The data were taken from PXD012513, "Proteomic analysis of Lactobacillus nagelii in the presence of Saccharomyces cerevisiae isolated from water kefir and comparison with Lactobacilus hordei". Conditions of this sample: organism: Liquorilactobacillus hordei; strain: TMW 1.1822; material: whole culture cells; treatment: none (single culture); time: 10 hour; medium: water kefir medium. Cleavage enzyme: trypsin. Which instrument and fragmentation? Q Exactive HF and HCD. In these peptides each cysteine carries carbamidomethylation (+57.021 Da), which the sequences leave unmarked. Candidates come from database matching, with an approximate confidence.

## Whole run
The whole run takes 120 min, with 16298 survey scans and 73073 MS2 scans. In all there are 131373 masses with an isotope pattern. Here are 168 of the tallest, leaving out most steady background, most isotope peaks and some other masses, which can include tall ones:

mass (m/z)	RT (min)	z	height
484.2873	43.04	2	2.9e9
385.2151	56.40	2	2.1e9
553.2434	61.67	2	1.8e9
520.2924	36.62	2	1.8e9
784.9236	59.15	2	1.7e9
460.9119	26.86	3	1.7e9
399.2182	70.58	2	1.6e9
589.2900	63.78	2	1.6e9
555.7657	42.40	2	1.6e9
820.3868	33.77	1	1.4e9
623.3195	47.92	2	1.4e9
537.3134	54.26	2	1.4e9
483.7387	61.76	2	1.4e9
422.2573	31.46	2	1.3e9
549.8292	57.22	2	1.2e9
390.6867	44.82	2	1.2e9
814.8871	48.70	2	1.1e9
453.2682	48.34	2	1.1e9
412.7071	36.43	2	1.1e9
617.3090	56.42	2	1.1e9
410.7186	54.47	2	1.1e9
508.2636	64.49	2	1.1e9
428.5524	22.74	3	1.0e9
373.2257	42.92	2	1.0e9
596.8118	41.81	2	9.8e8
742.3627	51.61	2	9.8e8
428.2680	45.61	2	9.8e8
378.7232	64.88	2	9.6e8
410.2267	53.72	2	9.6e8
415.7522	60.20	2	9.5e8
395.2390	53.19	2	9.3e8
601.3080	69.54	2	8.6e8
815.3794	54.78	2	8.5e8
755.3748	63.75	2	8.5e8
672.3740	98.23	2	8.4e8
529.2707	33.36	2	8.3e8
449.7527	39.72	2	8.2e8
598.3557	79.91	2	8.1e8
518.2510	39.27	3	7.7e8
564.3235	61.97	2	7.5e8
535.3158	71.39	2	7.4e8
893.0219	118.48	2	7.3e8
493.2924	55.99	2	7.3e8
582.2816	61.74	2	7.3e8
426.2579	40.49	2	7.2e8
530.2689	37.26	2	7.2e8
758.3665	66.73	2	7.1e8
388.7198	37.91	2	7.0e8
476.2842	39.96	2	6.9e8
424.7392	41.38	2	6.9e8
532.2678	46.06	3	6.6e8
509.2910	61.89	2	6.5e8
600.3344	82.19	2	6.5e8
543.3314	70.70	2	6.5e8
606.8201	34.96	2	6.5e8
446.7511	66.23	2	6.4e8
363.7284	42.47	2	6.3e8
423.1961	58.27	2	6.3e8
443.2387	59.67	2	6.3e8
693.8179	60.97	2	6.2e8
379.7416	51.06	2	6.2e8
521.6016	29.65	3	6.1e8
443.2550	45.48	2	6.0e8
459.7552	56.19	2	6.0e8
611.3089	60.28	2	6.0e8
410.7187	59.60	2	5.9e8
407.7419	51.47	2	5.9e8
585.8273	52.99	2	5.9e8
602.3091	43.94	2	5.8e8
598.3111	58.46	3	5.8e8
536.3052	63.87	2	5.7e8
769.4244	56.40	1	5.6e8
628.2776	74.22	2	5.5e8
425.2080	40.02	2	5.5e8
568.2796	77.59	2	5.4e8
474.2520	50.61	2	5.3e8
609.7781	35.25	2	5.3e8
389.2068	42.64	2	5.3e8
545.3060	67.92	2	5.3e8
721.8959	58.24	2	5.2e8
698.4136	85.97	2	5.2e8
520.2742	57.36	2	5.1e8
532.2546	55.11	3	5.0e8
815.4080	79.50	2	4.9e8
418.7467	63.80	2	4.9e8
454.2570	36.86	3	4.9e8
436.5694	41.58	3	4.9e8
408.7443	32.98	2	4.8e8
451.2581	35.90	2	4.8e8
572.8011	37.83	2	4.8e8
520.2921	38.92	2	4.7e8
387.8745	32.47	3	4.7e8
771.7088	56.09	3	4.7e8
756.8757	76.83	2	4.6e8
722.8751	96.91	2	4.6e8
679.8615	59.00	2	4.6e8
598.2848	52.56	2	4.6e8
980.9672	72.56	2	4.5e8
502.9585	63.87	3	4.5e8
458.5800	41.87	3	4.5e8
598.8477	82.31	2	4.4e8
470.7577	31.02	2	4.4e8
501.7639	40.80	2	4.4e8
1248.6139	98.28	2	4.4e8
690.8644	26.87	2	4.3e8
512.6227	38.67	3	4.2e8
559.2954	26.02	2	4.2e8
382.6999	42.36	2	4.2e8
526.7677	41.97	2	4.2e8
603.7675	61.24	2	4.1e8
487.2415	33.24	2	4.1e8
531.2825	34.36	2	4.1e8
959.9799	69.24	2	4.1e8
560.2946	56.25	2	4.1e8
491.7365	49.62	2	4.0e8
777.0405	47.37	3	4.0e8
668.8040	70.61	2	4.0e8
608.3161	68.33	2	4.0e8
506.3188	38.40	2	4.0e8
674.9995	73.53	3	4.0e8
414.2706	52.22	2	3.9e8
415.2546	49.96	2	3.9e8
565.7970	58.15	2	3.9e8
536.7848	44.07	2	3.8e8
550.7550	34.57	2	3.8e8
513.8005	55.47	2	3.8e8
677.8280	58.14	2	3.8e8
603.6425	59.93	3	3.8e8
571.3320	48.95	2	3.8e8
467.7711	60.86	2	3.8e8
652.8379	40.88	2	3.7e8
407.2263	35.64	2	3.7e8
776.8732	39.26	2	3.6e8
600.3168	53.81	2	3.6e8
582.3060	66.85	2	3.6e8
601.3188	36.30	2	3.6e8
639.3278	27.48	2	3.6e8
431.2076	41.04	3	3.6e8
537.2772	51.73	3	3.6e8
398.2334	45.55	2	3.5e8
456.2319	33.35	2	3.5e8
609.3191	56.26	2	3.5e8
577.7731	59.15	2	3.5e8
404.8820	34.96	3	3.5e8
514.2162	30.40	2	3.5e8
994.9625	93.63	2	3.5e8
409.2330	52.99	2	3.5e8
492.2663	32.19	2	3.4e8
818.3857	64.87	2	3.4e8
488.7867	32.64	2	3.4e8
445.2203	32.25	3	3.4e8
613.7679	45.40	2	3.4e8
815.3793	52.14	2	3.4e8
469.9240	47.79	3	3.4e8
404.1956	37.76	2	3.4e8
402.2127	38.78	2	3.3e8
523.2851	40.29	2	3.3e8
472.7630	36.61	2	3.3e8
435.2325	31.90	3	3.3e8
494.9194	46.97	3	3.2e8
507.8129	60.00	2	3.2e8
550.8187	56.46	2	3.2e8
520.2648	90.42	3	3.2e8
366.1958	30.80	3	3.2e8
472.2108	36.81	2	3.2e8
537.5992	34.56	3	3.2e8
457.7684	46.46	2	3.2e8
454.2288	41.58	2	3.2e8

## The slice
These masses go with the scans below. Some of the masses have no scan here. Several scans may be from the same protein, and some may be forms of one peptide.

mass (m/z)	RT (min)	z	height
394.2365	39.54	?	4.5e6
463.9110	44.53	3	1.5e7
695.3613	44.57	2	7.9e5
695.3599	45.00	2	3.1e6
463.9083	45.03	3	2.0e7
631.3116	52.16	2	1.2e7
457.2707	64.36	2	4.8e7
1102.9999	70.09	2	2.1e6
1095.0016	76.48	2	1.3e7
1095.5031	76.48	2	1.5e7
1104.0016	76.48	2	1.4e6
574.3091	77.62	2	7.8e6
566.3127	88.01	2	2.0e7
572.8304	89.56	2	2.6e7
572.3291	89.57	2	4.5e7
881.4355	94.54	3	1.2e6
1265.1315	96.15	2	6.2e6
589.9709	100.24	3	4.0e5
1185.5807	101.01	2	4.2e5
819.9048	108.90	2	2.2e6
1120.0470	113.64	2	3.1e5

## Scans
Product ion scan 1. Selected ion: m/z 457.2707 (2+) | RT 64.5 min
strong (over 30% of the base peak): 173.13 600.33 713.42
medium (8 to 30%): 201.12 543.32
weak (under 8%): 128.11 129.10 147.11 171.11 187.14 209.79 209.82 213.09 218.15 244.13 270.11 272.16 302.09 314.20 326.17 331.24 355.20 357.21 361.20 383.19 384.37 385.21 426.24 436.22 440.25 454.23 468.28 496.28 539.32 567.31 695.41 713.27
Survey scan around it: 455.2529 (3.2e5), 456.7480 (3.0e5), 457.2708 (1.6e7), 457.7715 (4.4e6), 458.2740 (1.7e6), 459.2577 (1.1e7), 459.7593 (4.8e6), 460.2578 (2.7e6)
Potential peptides:
1. SILGPDLAK (prob. 99%)
Peak labels: 147.11 is y1, 218.15 is y2, 331.24 is y3, 543.32 is y5, 272.16 is y5^2, 600.33 is y6, 713.42 is y7, 357.21 is y7^2, 201.12 is b2, 314.20 is b3, 468.28 is b5, 129.10 is y1-H2O, 695.41 is y7-H2O, 173.13 is a2, 171.11 is internal LG, 213.09 is internal PD, 270.11 is internal GPD, 326.17 is internal PDL, 383.19 is internal LGPD

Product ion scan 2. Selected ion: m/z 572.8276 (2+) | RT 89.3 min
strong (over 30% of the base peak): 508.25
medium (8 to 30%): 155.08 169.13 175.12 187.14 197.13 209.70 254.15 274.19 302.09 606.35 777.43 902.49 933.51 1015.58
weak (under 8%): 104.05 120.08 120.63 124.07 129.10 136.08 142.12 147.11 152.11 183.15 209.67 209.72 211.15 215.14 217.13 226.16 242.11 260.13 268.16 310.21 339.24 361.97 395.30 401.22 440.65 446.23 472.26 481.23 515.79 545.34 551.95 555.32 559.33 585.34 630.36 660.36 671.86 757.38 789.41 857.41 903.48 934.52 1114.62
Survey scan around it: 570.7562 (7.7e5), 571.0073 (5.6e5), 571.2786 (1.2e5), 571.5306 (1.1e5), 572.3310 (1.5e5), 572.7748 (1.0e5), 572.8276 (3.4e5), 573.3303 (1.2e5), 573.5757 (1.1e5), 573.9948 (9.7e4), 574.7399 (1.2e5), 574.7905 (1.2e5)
Potential peptides:
1. IPGVFAIGDVR selected as M+1 (prob. 99%)
Peak labels: 175.12 is y1, 274.19 is y2, 446.23 is y4, 630.36 is y6, 777.43 is y7, 933.51 is y9, 515.79 is y10^2, 211.15 is b2, 268.16 is b3, 585.34 is b6, 183.15 is a2, 254.15 is internal PGV, 401.22 is internal PGVF, 472.26 is internal PGVFA, 120.08 is Imm-F

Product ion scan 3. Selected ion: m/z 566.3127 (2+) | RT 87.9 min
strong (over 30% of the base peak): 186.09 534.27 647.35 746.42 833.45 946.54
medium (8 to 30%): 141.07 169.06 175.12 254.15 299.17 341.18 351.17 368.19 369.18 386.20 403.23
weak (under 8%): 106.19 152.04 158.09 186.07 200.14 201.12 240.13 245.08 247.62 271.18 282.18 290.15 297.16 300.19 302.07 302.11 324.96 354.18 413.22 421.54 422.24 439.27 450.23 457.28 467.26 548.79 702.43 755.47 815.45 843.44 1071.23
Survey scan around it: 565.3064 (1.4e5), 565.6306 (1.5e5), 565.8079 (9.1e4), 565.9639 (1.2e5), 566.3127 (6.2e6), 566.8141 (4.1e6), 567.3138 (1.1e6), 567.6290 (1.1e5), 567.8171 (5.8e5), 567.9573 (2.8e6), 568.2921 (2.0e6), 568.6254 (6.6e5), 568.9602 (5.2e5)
Potential peptides:
1. ANLSVLMLDR (prob. 99%)
Peak labels: 175.12 is y1, 290.15 is y2, 403.23 is y3, 534.27 is y4, 647.35 is y5, 746.42 is y6, 833.45 is y7, 946.54 is y8, 186.09 is b2, 299.17 is b3, 386.20 is b4, 169.06 is b2-NH3, 368.19 is b4-H2O, 369.18 is b4-NH3, 467.26 is b5-H2O, 158.09 is a2, 271.18 is a3, 201.12 is internal LS, 282.18 is internal LSV-H2O, 300.19 is internal LSV

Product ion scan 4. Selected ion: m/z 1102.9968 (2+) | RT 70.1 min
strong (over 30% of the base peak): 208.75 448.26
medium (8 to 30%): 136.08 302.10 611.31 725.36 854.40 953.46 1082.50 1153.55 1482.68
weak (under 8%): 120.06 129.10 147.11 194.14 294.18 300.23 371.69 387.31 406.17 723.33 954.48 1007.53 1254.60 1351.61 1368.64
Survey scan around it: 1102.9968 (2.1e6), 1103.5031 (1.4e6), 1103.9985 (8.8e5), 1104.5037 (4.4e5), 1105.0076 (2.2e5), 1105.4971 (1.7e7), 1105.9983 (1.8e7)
Potential peptides:
1. GIYGGQM[Oxidation]NNTAEVENYPGFK (prob. 99%)
Peak labels: 147.11 is y1, 294.18 is y2, 448.26 is y4, 611.31 is y5, 725.36 is y6, 854.40 is y7, 953.46 is y8, 1082.50 is y9, 1153.55 is y10, 1254.60 is y11, 1368.64 is y12, 1482.68 is y13, 1351.61 is b13, 129.10 is y1-H2O, 136.08 is Imm-Y

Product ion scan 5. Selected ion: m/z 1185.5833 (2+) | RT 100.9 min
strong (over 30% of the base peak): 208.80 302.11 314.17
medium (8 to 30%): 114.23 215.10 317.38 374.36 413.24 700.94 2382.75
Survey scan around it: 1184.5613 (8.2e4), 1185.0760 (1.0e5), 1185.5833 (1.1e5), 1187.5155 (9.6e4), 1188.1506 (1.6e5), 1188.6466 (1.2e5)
Potential peptides:
1. DVVVVGGGDSAIEESSYLSQMVK selected as M+1 (prob. 60%)
Peak labels: 215.10 is b2, 314.17 is b3, 413.24 is b4

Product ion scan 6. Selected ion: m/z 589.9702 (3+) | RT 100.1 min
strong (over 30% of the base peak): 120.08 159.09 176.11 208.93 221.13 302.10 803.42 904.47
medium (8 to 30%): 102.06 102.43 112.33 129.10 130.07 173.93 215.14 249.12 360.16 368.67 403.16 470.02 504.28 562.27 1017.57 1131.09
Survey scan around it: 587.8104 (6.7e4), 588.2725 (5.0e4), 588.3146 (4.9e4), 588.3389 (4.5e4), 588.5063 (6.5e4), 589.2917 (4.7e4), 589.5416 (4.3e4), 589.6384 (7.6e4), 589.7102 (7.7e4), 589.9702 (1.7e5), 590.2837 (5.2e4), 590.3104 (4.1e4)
Potential peptides:
1. FTWDTVLTGIEGDGKK selected as M+1 (prob. 90%)
Peak labels: 504.28 is y5, 803.42 is y8, 904.47 is y9, 1017.57 is y10, 249.12 is b2, 129.10 is y1-H2O, 221.13 is a2, 215.14 is internal LT, 403.16 is internal TWD, 102.06 is Imm-E, 120.08 is Imm-F, 159.09 is Imm-W

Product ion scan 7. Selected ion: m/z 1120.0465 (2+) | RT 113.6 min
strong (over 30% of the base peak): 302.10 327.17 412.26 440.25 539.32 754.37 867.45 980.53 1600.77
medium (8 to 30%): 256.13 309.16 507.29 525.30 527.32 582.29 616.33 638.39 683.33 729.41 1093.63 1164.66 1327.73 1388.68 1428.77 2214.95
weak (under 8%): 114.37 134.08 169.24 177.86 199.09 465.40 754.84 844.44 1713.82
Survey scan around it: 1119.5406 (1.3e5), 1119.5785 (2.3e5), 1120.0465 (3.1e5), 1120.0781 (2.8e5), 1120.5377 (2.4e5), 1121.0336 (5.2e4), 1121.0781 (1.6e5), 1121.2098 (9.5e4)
Potential peptides:
1. TDSETFETYALIIATGSQYK selected as M+1 (prob. 99%)
Peak labels: 582.29 is y5, 683.33 is y6, 754.37 is y7, 867.45 is y8, 980.53 is y9, 1093.63 is y10, 1164.66 is y11, 1327.73 is y12, 1428.77 is y13, 1713.82 is b16, 844.44 is y15-NH3^2

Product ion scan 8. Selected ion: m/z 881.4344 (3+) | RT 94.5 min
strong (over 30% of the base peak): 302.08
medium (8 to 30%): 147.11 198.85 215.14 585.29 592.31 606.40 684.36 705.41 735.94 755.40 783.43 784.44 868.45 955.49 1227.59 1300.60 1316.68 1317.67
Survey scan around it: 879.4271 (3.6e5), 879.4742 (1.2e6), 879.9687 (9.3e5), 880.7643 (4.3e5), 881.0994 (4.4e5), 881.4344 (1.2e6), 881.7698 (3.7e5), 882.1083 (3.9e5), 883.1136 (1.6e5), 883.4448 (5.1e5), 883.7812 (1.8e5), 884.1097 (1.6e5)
Potential peptides:
1. DRDVVVVGGGDSAIEESSYLSQMVK selected as M+2 (prob. 90%)
Peak labels: 147.11 is y1, 592.31 is y5, 705.41 is y6, 868.45 is y7, 955.49 is y8, 1300.60 is y11, 585.29 is b5, 684.36 is b6, 783.43 is b7, 1227.59 is b13, 784.44 is b7 13C

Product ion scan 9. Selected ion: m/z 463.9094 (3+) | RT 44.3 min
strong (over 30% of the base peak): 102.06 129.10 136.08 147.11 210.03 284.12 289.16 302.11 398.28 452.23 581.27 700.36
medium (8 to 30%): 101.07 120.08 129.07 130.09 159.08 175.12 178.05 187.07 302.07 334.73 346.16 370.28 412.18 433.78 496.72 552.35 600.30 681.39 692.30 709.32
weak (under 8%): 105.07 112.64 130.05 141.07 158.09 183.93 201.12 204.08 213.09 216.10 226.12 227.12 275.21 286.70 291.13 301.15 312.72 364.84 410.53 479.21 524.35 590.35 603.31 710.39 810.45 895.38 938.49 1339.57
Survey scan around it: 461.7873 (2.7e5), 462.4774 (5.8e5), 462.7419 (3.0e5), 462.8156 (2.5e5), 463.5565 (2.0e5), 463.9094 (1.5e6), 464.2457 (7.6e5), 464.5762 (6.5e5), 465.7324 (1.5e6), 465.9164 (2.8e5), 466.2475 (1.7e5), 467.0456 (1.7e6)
Potential peptides:
1. KLGVPGEQEYGGR (prob. 99%)
Peak labels: 175.12 is y1, 289.16 is y3, 452.23 is y4, 581.27 is y5, 709.32 is y6, 895.38 is y8, 496.72 is y9^2, 398.28 is b4, 552.35 is b6, 681.39 is b7, 938.49 is b9, 158.09 is y1-NH3, 692.30 is y6-NH3, 346.16 is y6-H2O^2, 370.28 is a4, 524.35 is a6, 159.08 is internal GE-CO, 187.07 is internal GE, 284.12 is internal PGE, 412.18 is internal PGEQ, 101.07 is Imm-Q, 102.06 is Imm-E, 136.08 is Imm-Y

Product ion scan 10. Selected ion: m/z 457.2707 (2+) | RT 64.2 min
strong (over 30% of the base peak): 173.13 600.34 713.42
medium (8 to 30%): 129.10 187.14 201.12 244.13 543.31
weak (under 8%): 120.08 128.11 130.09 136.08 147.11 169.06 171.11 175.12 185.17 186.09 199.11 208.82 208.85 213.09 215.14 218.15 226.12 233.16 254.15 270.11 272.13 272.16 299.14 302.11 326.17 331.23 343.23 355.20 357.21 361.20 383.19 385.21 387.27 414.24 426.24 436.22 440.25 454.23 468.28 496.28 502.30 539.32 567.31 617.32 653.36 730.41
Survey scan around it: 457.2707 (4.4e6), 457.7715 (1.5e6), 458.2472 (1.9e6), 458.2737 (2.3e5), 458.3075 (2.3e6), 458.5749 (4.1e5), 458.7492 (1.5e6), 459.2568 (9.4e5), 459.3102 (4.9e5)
Same precursor as scan 1 and at about the same time. Recurring here: scan 1's y1, y2, y3, y5, y5^2, y6, y7 and y7^2.
Potential peptides:
1. SILGPDLAK (prob. 99%)
Peak labels: 147.11 is y1, 218.15 is y2, 331.23 is y3, 543.31 is y5, 272.16 is y5^2, 600.34 is y6, 713.42 is y7, 357.21 is y7^2, 201.12 is b2, 468.28 is b5, 129.10 is y1-H2O, 130.09 is y1-NH3, 173.13 is a2, 171.11 is internal LG, 213.09 is internal PD, 270.11 is internal GPD, 326.17 is internal PDL, 383.19 is internal LGPD

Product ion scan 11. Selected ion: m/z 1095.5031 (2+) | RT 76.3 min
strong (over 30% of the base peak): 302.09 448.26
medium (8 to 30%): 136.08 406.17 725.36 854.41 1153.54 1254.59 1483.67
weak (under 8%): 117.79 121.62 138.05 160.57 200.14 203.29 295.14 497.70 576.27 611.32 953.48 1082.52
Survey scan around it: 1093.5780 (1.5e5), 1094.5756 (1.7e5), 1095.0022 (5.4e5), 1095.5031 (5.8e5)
Potential peptides:
1. GIYGGQMNNTAEVENYPGFK selected as M+1 (prob. 75%)
2. GIYGGQMNN[Deamidated]TAEVENYPGFK (prob. 10%)
Peak labels under the best match: 448.26 is y4, 611.32 is y5, 725.36 is y6, 854.41 is y7, 953.48 is y8, 1082.52 is y9, 1153.54 is y10, 1254.59 is y11, 576.27 is b6, 406.17 is internal YGGQ, 136.08 is Imm-Y

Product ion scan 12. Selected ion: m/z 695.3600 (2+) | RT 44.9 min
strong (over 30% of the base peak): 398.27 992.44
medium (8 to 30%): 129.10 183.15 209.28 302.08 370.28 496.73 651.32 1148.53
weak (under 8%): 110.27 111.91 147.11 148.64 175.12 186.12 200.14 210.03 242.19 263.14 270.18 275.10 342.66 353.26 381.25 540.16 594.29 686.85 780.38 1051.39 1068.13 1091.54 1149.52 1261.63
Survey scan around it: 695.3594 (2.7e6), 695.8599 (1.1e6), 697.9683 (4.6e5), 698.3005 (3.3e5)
Same neutral mass as scan 9, at another charge. The peaks in common include scan 9's b4, y1 and y9^2.
Potential peptides:
1. KLGVPGEQEYGGR (prob. 90%)
Peak labels: 175.12 is y1, 992.44 is y9, 496.73 is y9^2, 1148.53 is y11, 1261.63 is y12, 242.19 is b2, 398.27 is b4, 381.25 is b4-NH3, 370.28 is a4, 686.85 is precursor-NH3^2, 270.18 is internal LGV

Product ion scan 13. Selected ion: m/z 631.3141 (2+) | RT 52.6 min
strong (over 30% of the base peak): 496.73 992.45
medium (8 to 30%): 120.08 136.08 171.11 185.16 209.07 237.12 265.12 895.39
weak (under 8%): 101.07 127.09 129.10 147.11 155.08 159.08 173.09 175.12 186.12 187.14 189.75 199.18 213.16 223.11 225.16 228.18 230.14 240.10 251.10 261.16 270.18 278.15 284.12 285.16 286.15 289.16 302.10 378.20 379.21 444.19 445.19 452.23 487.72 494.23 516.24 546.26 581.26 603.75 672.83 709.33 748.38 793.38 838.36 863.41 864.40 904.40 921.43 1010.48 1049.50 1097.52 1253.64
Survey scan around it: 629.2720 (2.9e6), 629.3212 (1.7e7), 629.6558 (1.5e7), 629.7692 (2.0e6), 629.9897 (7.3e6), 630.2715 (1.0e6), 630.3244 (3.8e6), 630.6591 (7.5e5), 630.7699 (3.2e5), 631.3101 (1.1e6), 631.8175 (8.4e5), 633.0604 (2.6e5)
Relative to scan 12, this peptide measures about 128.09 Da lighter. Shared peaks include that scan's y1, y9 and y9^2. Shifted by that mass: that scan's b4 to 270.18 (b3 here).
Potential peptides:
1. LGVPGEQEYGGR (prob. 99%)
Peak labels: 175.12 is y1, 289.16 is y3, 452.23 is y4, 709.33 is y6, 895.39 is y8, 992.45 is y9, 496.73 is y9^2, 546.26 is y10^2, 171.11 is b2, 270.18 is b3, 487.72 is y9-H2O^2, 793.38 is b8-NH3, 127.09 is internal PG-CO, 155.08 is internal PG, 284.12 is internal PGE, 101.07 is Imm-Q, 136.08 is Imm-Y

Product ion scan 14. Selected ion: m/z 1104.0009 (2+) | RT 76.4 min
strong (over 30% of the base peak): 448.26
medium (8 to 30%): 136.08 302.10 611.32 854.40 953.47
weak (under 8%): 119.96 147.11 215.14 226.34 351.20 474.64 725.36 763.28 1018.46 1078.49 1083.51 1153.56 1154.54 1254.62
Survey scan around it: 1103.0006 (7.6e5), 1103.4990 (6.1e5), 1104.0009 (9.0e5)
Potential peptides:
1. GIYGGQM[Oxidation]NNTAEVENYPGFK selected as M+2 (prob. 85%)
Peak labels: 147.11 is y1, 351.20 is y3, 448.26 is y4, 611.32 is y5, 725.36 is y6, 854.40 is y7, 953.47 is y8, 1153.56 is y10, 1254.62 is y11, 136.08 is Imm-Y

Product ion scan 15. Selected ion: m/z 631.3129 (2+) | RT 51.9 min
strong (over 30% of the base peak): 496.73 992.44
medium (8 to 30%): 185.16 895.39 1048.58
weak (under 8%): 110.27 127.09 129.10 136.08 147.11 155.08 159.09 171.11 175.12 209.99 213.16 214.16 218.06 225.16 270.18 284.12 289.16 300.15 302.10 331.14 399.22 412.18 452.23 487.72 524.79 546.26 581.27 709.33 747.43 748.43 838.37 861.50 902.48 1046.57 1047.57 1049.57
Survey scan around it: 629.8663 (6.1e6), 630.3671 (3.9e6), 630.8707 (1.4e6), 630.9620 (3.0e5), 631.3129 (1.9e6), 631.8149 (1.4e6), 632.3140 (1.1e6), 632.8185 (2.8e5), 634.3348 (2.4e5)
The same precursor as scan 13. Recurring here: that scan's y1, y3, y4, y6, y8, y9, y9^2 and y10^2.
Potential peptides:
1. LGVPGEQEYGGR (prob. 99%)
Peak labels: 175.12 is y1, 289.16 is y3, 452.23 is y4, 581.27 is y5, 709.33 is y6, 838.37 is y7, 895.39 is y8, 992.44 is y9, 496.73 is y9^2, 546.26 is y10^2, 171.11 is b2, 270.18 is b3, 487.72 is y9-H2O^2, 127.09 is internal PG-CO, 155.08 is internal PG, 284.12 is internal PGE, 412.18 is internal PGEQ, 136.08 is Imm-Y

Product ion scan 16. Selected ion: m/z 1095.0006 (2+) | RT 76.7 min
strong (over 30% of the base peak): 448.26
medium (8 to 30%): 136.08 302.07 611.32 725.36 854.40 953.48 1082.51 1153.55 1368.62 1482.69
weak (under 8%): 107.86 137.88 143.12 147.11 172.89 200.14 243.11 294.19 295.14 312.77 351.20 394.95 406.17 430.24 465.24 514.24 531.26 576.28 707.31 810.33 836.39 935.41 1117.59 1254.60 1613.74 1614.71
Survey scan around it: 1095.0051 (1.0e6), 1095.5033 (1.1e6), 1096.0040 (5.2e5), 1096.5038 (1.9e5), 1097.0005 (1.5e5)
Against scan 4, the neutral mass is about 15.99 Da lighter. The peaks in common include that scan's y6, y7, y8, y9, y10, y11, y12 and y13.
Potential peptides:
1. GIYGGQMNNTAEVENYPGFK (prob. 99%)
Peak labels: 147.11 is y1, 294.19 is y2, 351.20 is y3, 448.26 is y4, 611.32 is y5, 725.36 is y6, 854.40 is y7, 953.48 is y8, 1082.51 is y9, 1153.55 is y10, 1254.60 is y11, 1368.62 is y12, 1482.69 is y13, 1613.74 is y14, 576.28 is b6, 707.31 is b7, 935.41 is b9, 430.24 is y4-H2O, 836.39 is y7-H2O, 143.12 is a2, 243.11 is internal GGQ, 406.17 is internal YGGQ, 136.08 is Imm-Y

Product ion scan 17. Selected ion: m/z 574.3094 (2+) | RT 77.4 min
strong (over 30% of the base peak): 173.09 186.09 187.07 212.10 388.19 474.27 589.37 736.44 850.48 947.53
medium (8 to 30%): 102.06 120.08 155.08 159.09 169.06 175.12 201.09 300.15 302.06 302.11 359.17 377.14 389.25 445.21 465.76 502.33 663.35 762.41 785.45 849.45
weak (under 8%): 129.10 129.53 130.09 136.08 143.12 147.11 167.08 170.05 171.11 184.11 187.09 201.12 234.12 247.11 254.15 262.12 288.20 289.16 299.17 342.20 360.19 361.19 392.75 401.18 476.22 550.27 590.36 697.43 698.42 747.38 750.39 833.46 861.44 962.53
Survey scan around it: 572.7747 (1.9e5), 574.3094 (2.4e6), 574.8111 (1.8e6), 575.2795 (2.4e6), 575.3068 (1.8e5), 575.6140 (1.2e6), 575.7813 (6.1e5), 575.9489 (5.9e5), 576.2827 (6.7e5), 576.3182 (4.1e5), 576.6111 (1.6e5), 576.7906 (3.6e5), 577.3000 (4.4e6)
Compared with scan 3, this peptide measures about 15.99 Da heavier. Shared peaks include that scan's b2, b3 and y1. Moved by the same mass: scan 3's y4 to 550.27, y5 to 663.35, y6 to 762.41, y7 to 849.45, y8 to 962.53.
Potential peptides:
1. ANLSVLM[Oxidation]LDR (prob. 99%)
Peak labels: 175.12 is y1, 550.27 is y4, 663.35 is y5, 762.41 is y6, 849.45 is y7, 962.53 is y8, 186.09 is b2, 299.17 is b3, 698.42 is y6-CH4SO, 785.45 is y7-CH4SO, 169.06 is b2-NH3

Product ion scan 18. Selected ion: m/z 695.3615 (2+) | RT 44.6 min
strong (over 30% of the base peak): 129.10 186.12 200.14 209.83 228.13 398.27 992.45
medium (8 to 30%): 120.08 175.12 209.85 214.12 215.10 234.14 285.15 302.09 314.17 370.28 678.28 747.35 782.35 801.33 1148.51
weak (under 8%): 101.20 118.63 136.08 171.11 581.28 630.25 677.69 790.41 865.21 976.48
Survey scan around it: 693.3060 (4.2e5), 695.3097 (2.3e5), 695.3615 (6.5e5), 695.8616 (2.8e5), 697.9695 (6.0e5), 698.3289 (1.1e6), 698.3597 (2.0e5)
Same precursor as scan 12 and at about the same time. Shared peaks include that scan's b4, y1, y9 and y11.
Potential peptides:
1. KLGVPGEQEYGGR (prob. 90%)
Peak labels: 175.12 is y1, 992.45 is y9, 1148.51 is y11, 398.27 is b4, 370.28 is a4, 136.08 is Imm-Y

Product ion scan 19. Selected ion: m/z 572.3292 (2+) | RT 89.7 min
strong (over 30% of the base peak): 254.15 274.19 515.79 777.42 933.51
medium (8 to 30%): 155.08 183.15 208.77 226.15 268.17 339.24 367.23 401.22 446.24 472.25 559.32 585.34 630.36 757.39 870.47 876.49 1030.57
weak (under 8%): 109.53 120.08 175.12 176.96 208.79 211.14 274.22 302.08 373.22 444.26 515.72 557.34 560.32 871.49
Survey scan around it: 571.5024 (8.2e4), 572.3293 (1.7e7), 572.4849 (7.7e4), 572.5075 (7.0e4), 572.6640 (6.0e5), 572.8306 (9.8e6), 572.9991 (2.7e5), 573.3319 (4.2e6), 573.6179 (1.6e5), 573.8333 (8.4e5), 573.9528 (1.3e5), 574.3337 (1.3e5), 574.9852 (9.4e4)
Potential peptides:
1. IPGVFAIGDVR (prob. 99%)
Peak labels: 175.12 is y1, 274.19 is y2, 446.24 is y4, 559.32 is y5, 630.36 is y6, 777.42 is y7, 876.49 is y8, 933.51 is y9, 1030.57 is y10, 515.79 is y10^2, 211.14 is b2, 268.17 is b3, 367.23 is b4, 585.34 is b6, 870.47 is b9, 183.15 is a2, 339.24 is a4, 155.08 is internal PG, 254.15 is internal PGV, 401.22 is internal PGVF, 472.25 is internal PGVFA, 120.08 is Imm-F

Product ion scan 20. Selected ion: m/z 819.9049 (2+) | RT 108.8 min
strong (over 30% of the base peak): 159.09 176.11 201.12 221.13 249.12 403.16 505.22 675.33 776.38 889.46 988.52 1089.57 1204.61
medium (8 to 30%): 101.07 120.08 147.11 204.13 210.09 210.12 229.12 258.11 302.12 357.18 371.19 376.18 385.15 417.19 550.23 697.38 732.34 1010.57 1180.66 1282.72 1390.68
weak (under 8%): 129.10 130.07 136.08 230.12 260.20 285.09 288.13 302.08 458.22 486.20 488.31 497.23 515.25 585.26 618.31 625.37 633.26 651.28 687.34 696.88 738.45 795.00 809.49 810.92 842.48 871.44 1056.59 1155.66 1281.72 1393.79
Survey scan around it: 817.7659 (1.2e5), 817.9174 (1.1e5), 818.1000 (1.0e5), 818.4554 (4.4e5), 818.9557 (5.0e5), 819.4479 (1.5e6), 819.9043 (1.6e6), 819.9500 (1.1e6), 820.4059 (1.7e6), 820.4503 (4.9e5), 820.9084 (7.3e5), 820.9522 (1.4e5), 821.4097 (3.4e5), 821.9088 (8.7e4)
Potential peptides:
1. FTWDTVLTGIEGDGK (prob. 99%)
Peak labels: 147.11 is y1, 204.13 is y2, 376.18 is y4, 505.22 is y5, 618.31 is y6, 675.33 is y7, 776.38 is y8, 889.46 is y9, 988.52 is y10, 1089.57 is y11, 1204.61 is y12, 1390.68 is y13, 249.12 is b2, 550.23 is b4, 651.28 is b5, 129.10 is y1-H2O, 871.44 is y9-H2O, 687.34 is y13-NH3^2, 417.19 is b3-H2O, 633.26 is b5-H2O, 732.34 is b6-H2O, 221.13 is a2, 201.12 is internal TV, 288.13 is internal TW, 302.12 is internal WD, 357.18 is internal GIEG, 385.15 is internal TWD-H2O, 403.16 is internal TWD, 120.08 is Imm-F, 159.09 is Imm-W
Likely also present: ADALLVDVPTAALLEK, 2+, precursor 819.97. Ions: 258.11 is b3, 371.19 is b4, 1056.59 is y10, 1155.66 is y11

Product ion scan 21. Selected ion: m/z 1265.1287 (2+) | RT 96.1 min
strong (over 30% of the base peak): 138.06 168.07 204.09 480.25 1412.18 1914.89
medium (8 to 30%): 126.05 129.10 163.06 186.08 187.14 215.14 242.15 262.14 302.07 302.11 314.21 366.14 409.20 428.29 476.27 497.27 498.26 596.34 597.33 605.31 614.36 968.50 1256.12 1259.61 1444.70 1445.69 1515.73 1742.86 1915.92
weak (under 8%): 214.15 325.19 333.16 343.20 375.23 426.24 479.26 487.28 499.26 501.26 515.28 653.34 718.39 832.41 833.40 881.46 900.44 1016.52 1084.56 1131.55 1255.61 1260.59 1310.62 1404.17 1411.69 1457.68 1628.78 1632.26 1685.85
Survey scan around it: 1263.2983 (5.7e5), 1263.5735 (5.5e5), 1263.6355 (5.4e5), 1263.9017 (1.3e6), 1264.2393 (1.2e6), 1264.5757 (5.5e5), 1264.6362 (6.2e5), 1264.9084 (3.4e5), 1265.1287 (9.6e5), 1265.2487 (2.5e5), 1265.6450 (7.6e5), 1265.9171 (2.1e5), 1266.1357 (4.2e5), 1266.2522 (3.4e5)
Potential peptides:
1. QITTAVGDGGIAGQGAYSYLETLKD selected as M+1 (prob. 99%)
Peak labels: 262.14 is y2, 375.23 is y3, 476.27 is y4, 605.31 is y5, 718.39 is y6, 881.46 is y7, 968.50 is y8, 1131.55 is y9, 1259.61 is y11, 1444.70 is y13, 1515.73 is y14, 1685.85 is y16, 1742.86 is y17, 1914.89 is y19, 242.15 is b2, 343.20 is b3, 515.28 is b5, 614.36 is b6, 900.44 is b10, 1084.56 is b12, 325.19 is b3-H2O, 426.24 is b4-H2O, 497.27 is b5-H2O, 498.26 is b5-NH3, 596.34 is b6-H2O, 597.33 is b6-NH3, 214.15 is a2, 487.28 is a5, 1255.61 is precursor-H2O^2, 1256.12 is precursor-NH3^2

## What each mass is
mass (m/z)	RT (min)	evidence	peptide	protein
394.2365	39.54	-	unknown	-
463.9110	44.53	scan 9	KLGVPGEQEYGGR	Thioredoxin reductase (A0A3S6QMV8)
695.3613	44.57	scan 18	KLGVPGEQEYGGR	Thioredoxin reductase (A0A3S6QMV8)
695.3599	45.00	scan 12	KLGVPGEQEYGGR	Thioredoxin reductase (A0A3S6QMV8)
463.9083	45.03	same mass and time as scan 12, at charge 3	KLGVPGEQEYGGR	Thioredoxin reductase (A0A3S6QMV8)
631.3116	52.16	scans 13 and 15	LGVPGEQEYGGR	Thioredoxin reductase (A0A3S6QMV8)
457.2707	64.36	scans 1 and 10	SILGPDLAK	Thioredoxin reductase (A0A3S6QMV8)
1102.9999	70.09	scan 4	GIYGGQM[Oxidation]NNTAEVENYPGFK	Thioredoxin reductase (A0A3S6QMV8)
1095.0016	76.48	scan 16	GIYGGQMNNTAEVENYPGFK	Thioredoxin reductase (A0A3S6QMV8)
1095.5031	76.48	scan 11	GIYGGQMNNTAEVENYPGFK selected as M+1 (uncertain)	Thioredoxin reductase (A0A3S6QMV8)
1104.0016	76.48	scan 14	GIYGGQM[Oxidation]NNTAEVENYPGFK selected as M+2	Thioredoxin reductase (A0A3S6QMV8)
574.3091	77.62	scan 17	ANLSVLM[Oxidation]LDR	Thioredoxin reductase (A0A3S6QMV8)
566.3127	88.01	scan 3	ANLSVLMLDR	Thioredoxin reductase (A0A3S6QMV8)
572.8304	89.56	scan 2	IPGVFAIGDVR selected as M+1	Thioredoxin reductase (A0A3S6QMV8)
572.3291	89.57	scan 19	IPGVFAIGDVR	Thioredoxin reductase (A0A3S6QMV8)
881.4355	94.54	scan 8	DRDVVVVGGGDSAIEESSYLSQMVK selected as M+2	Thioredoxin reductase (A0A3S6QMV8)
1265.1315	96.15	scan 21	QITTAVGDGGIAGQGAYSYLETLKD selected as M+1	Thioredoxin reductase (A0A3S6QMV8)
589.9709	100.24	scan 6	FTWDTVLTGIEGDGKK selected as M+1	Thioredoxin reductase (A0A3S6QMV8)
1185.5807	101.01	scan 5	DVVVVGGGDSAIEESSYLSQMVK selected as M+1 (uncertain)	Thioredoxin reductase (A0A3S6QMV8), if the peptide is right
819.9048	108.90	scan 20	FTWDTVLTGIEGDGK	Thioredoxin reductase (A0A3S6QMV8)
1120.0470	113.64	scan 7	TDSETFETYALIIATGSQYK selected as M+1	Thioredoxin reductase (A0A3S6QMV8)

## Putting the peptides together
- Scans 1, 2, 3, 4, 6, 7, 8, 9, 10, 11, 12, 13, 14, 15, 16, 17, 18, 19, 20 and 21: 11 peptides of Thioredoxin reductase (BSQ49_03090, A0A3S6QMV8, Liquorilactobacillus hordei). These scans cover residues 26-64, 97-129, 144-168, 197-212, 269-279 and 285-309 of its 309 residues. Scan 5 may belong here too.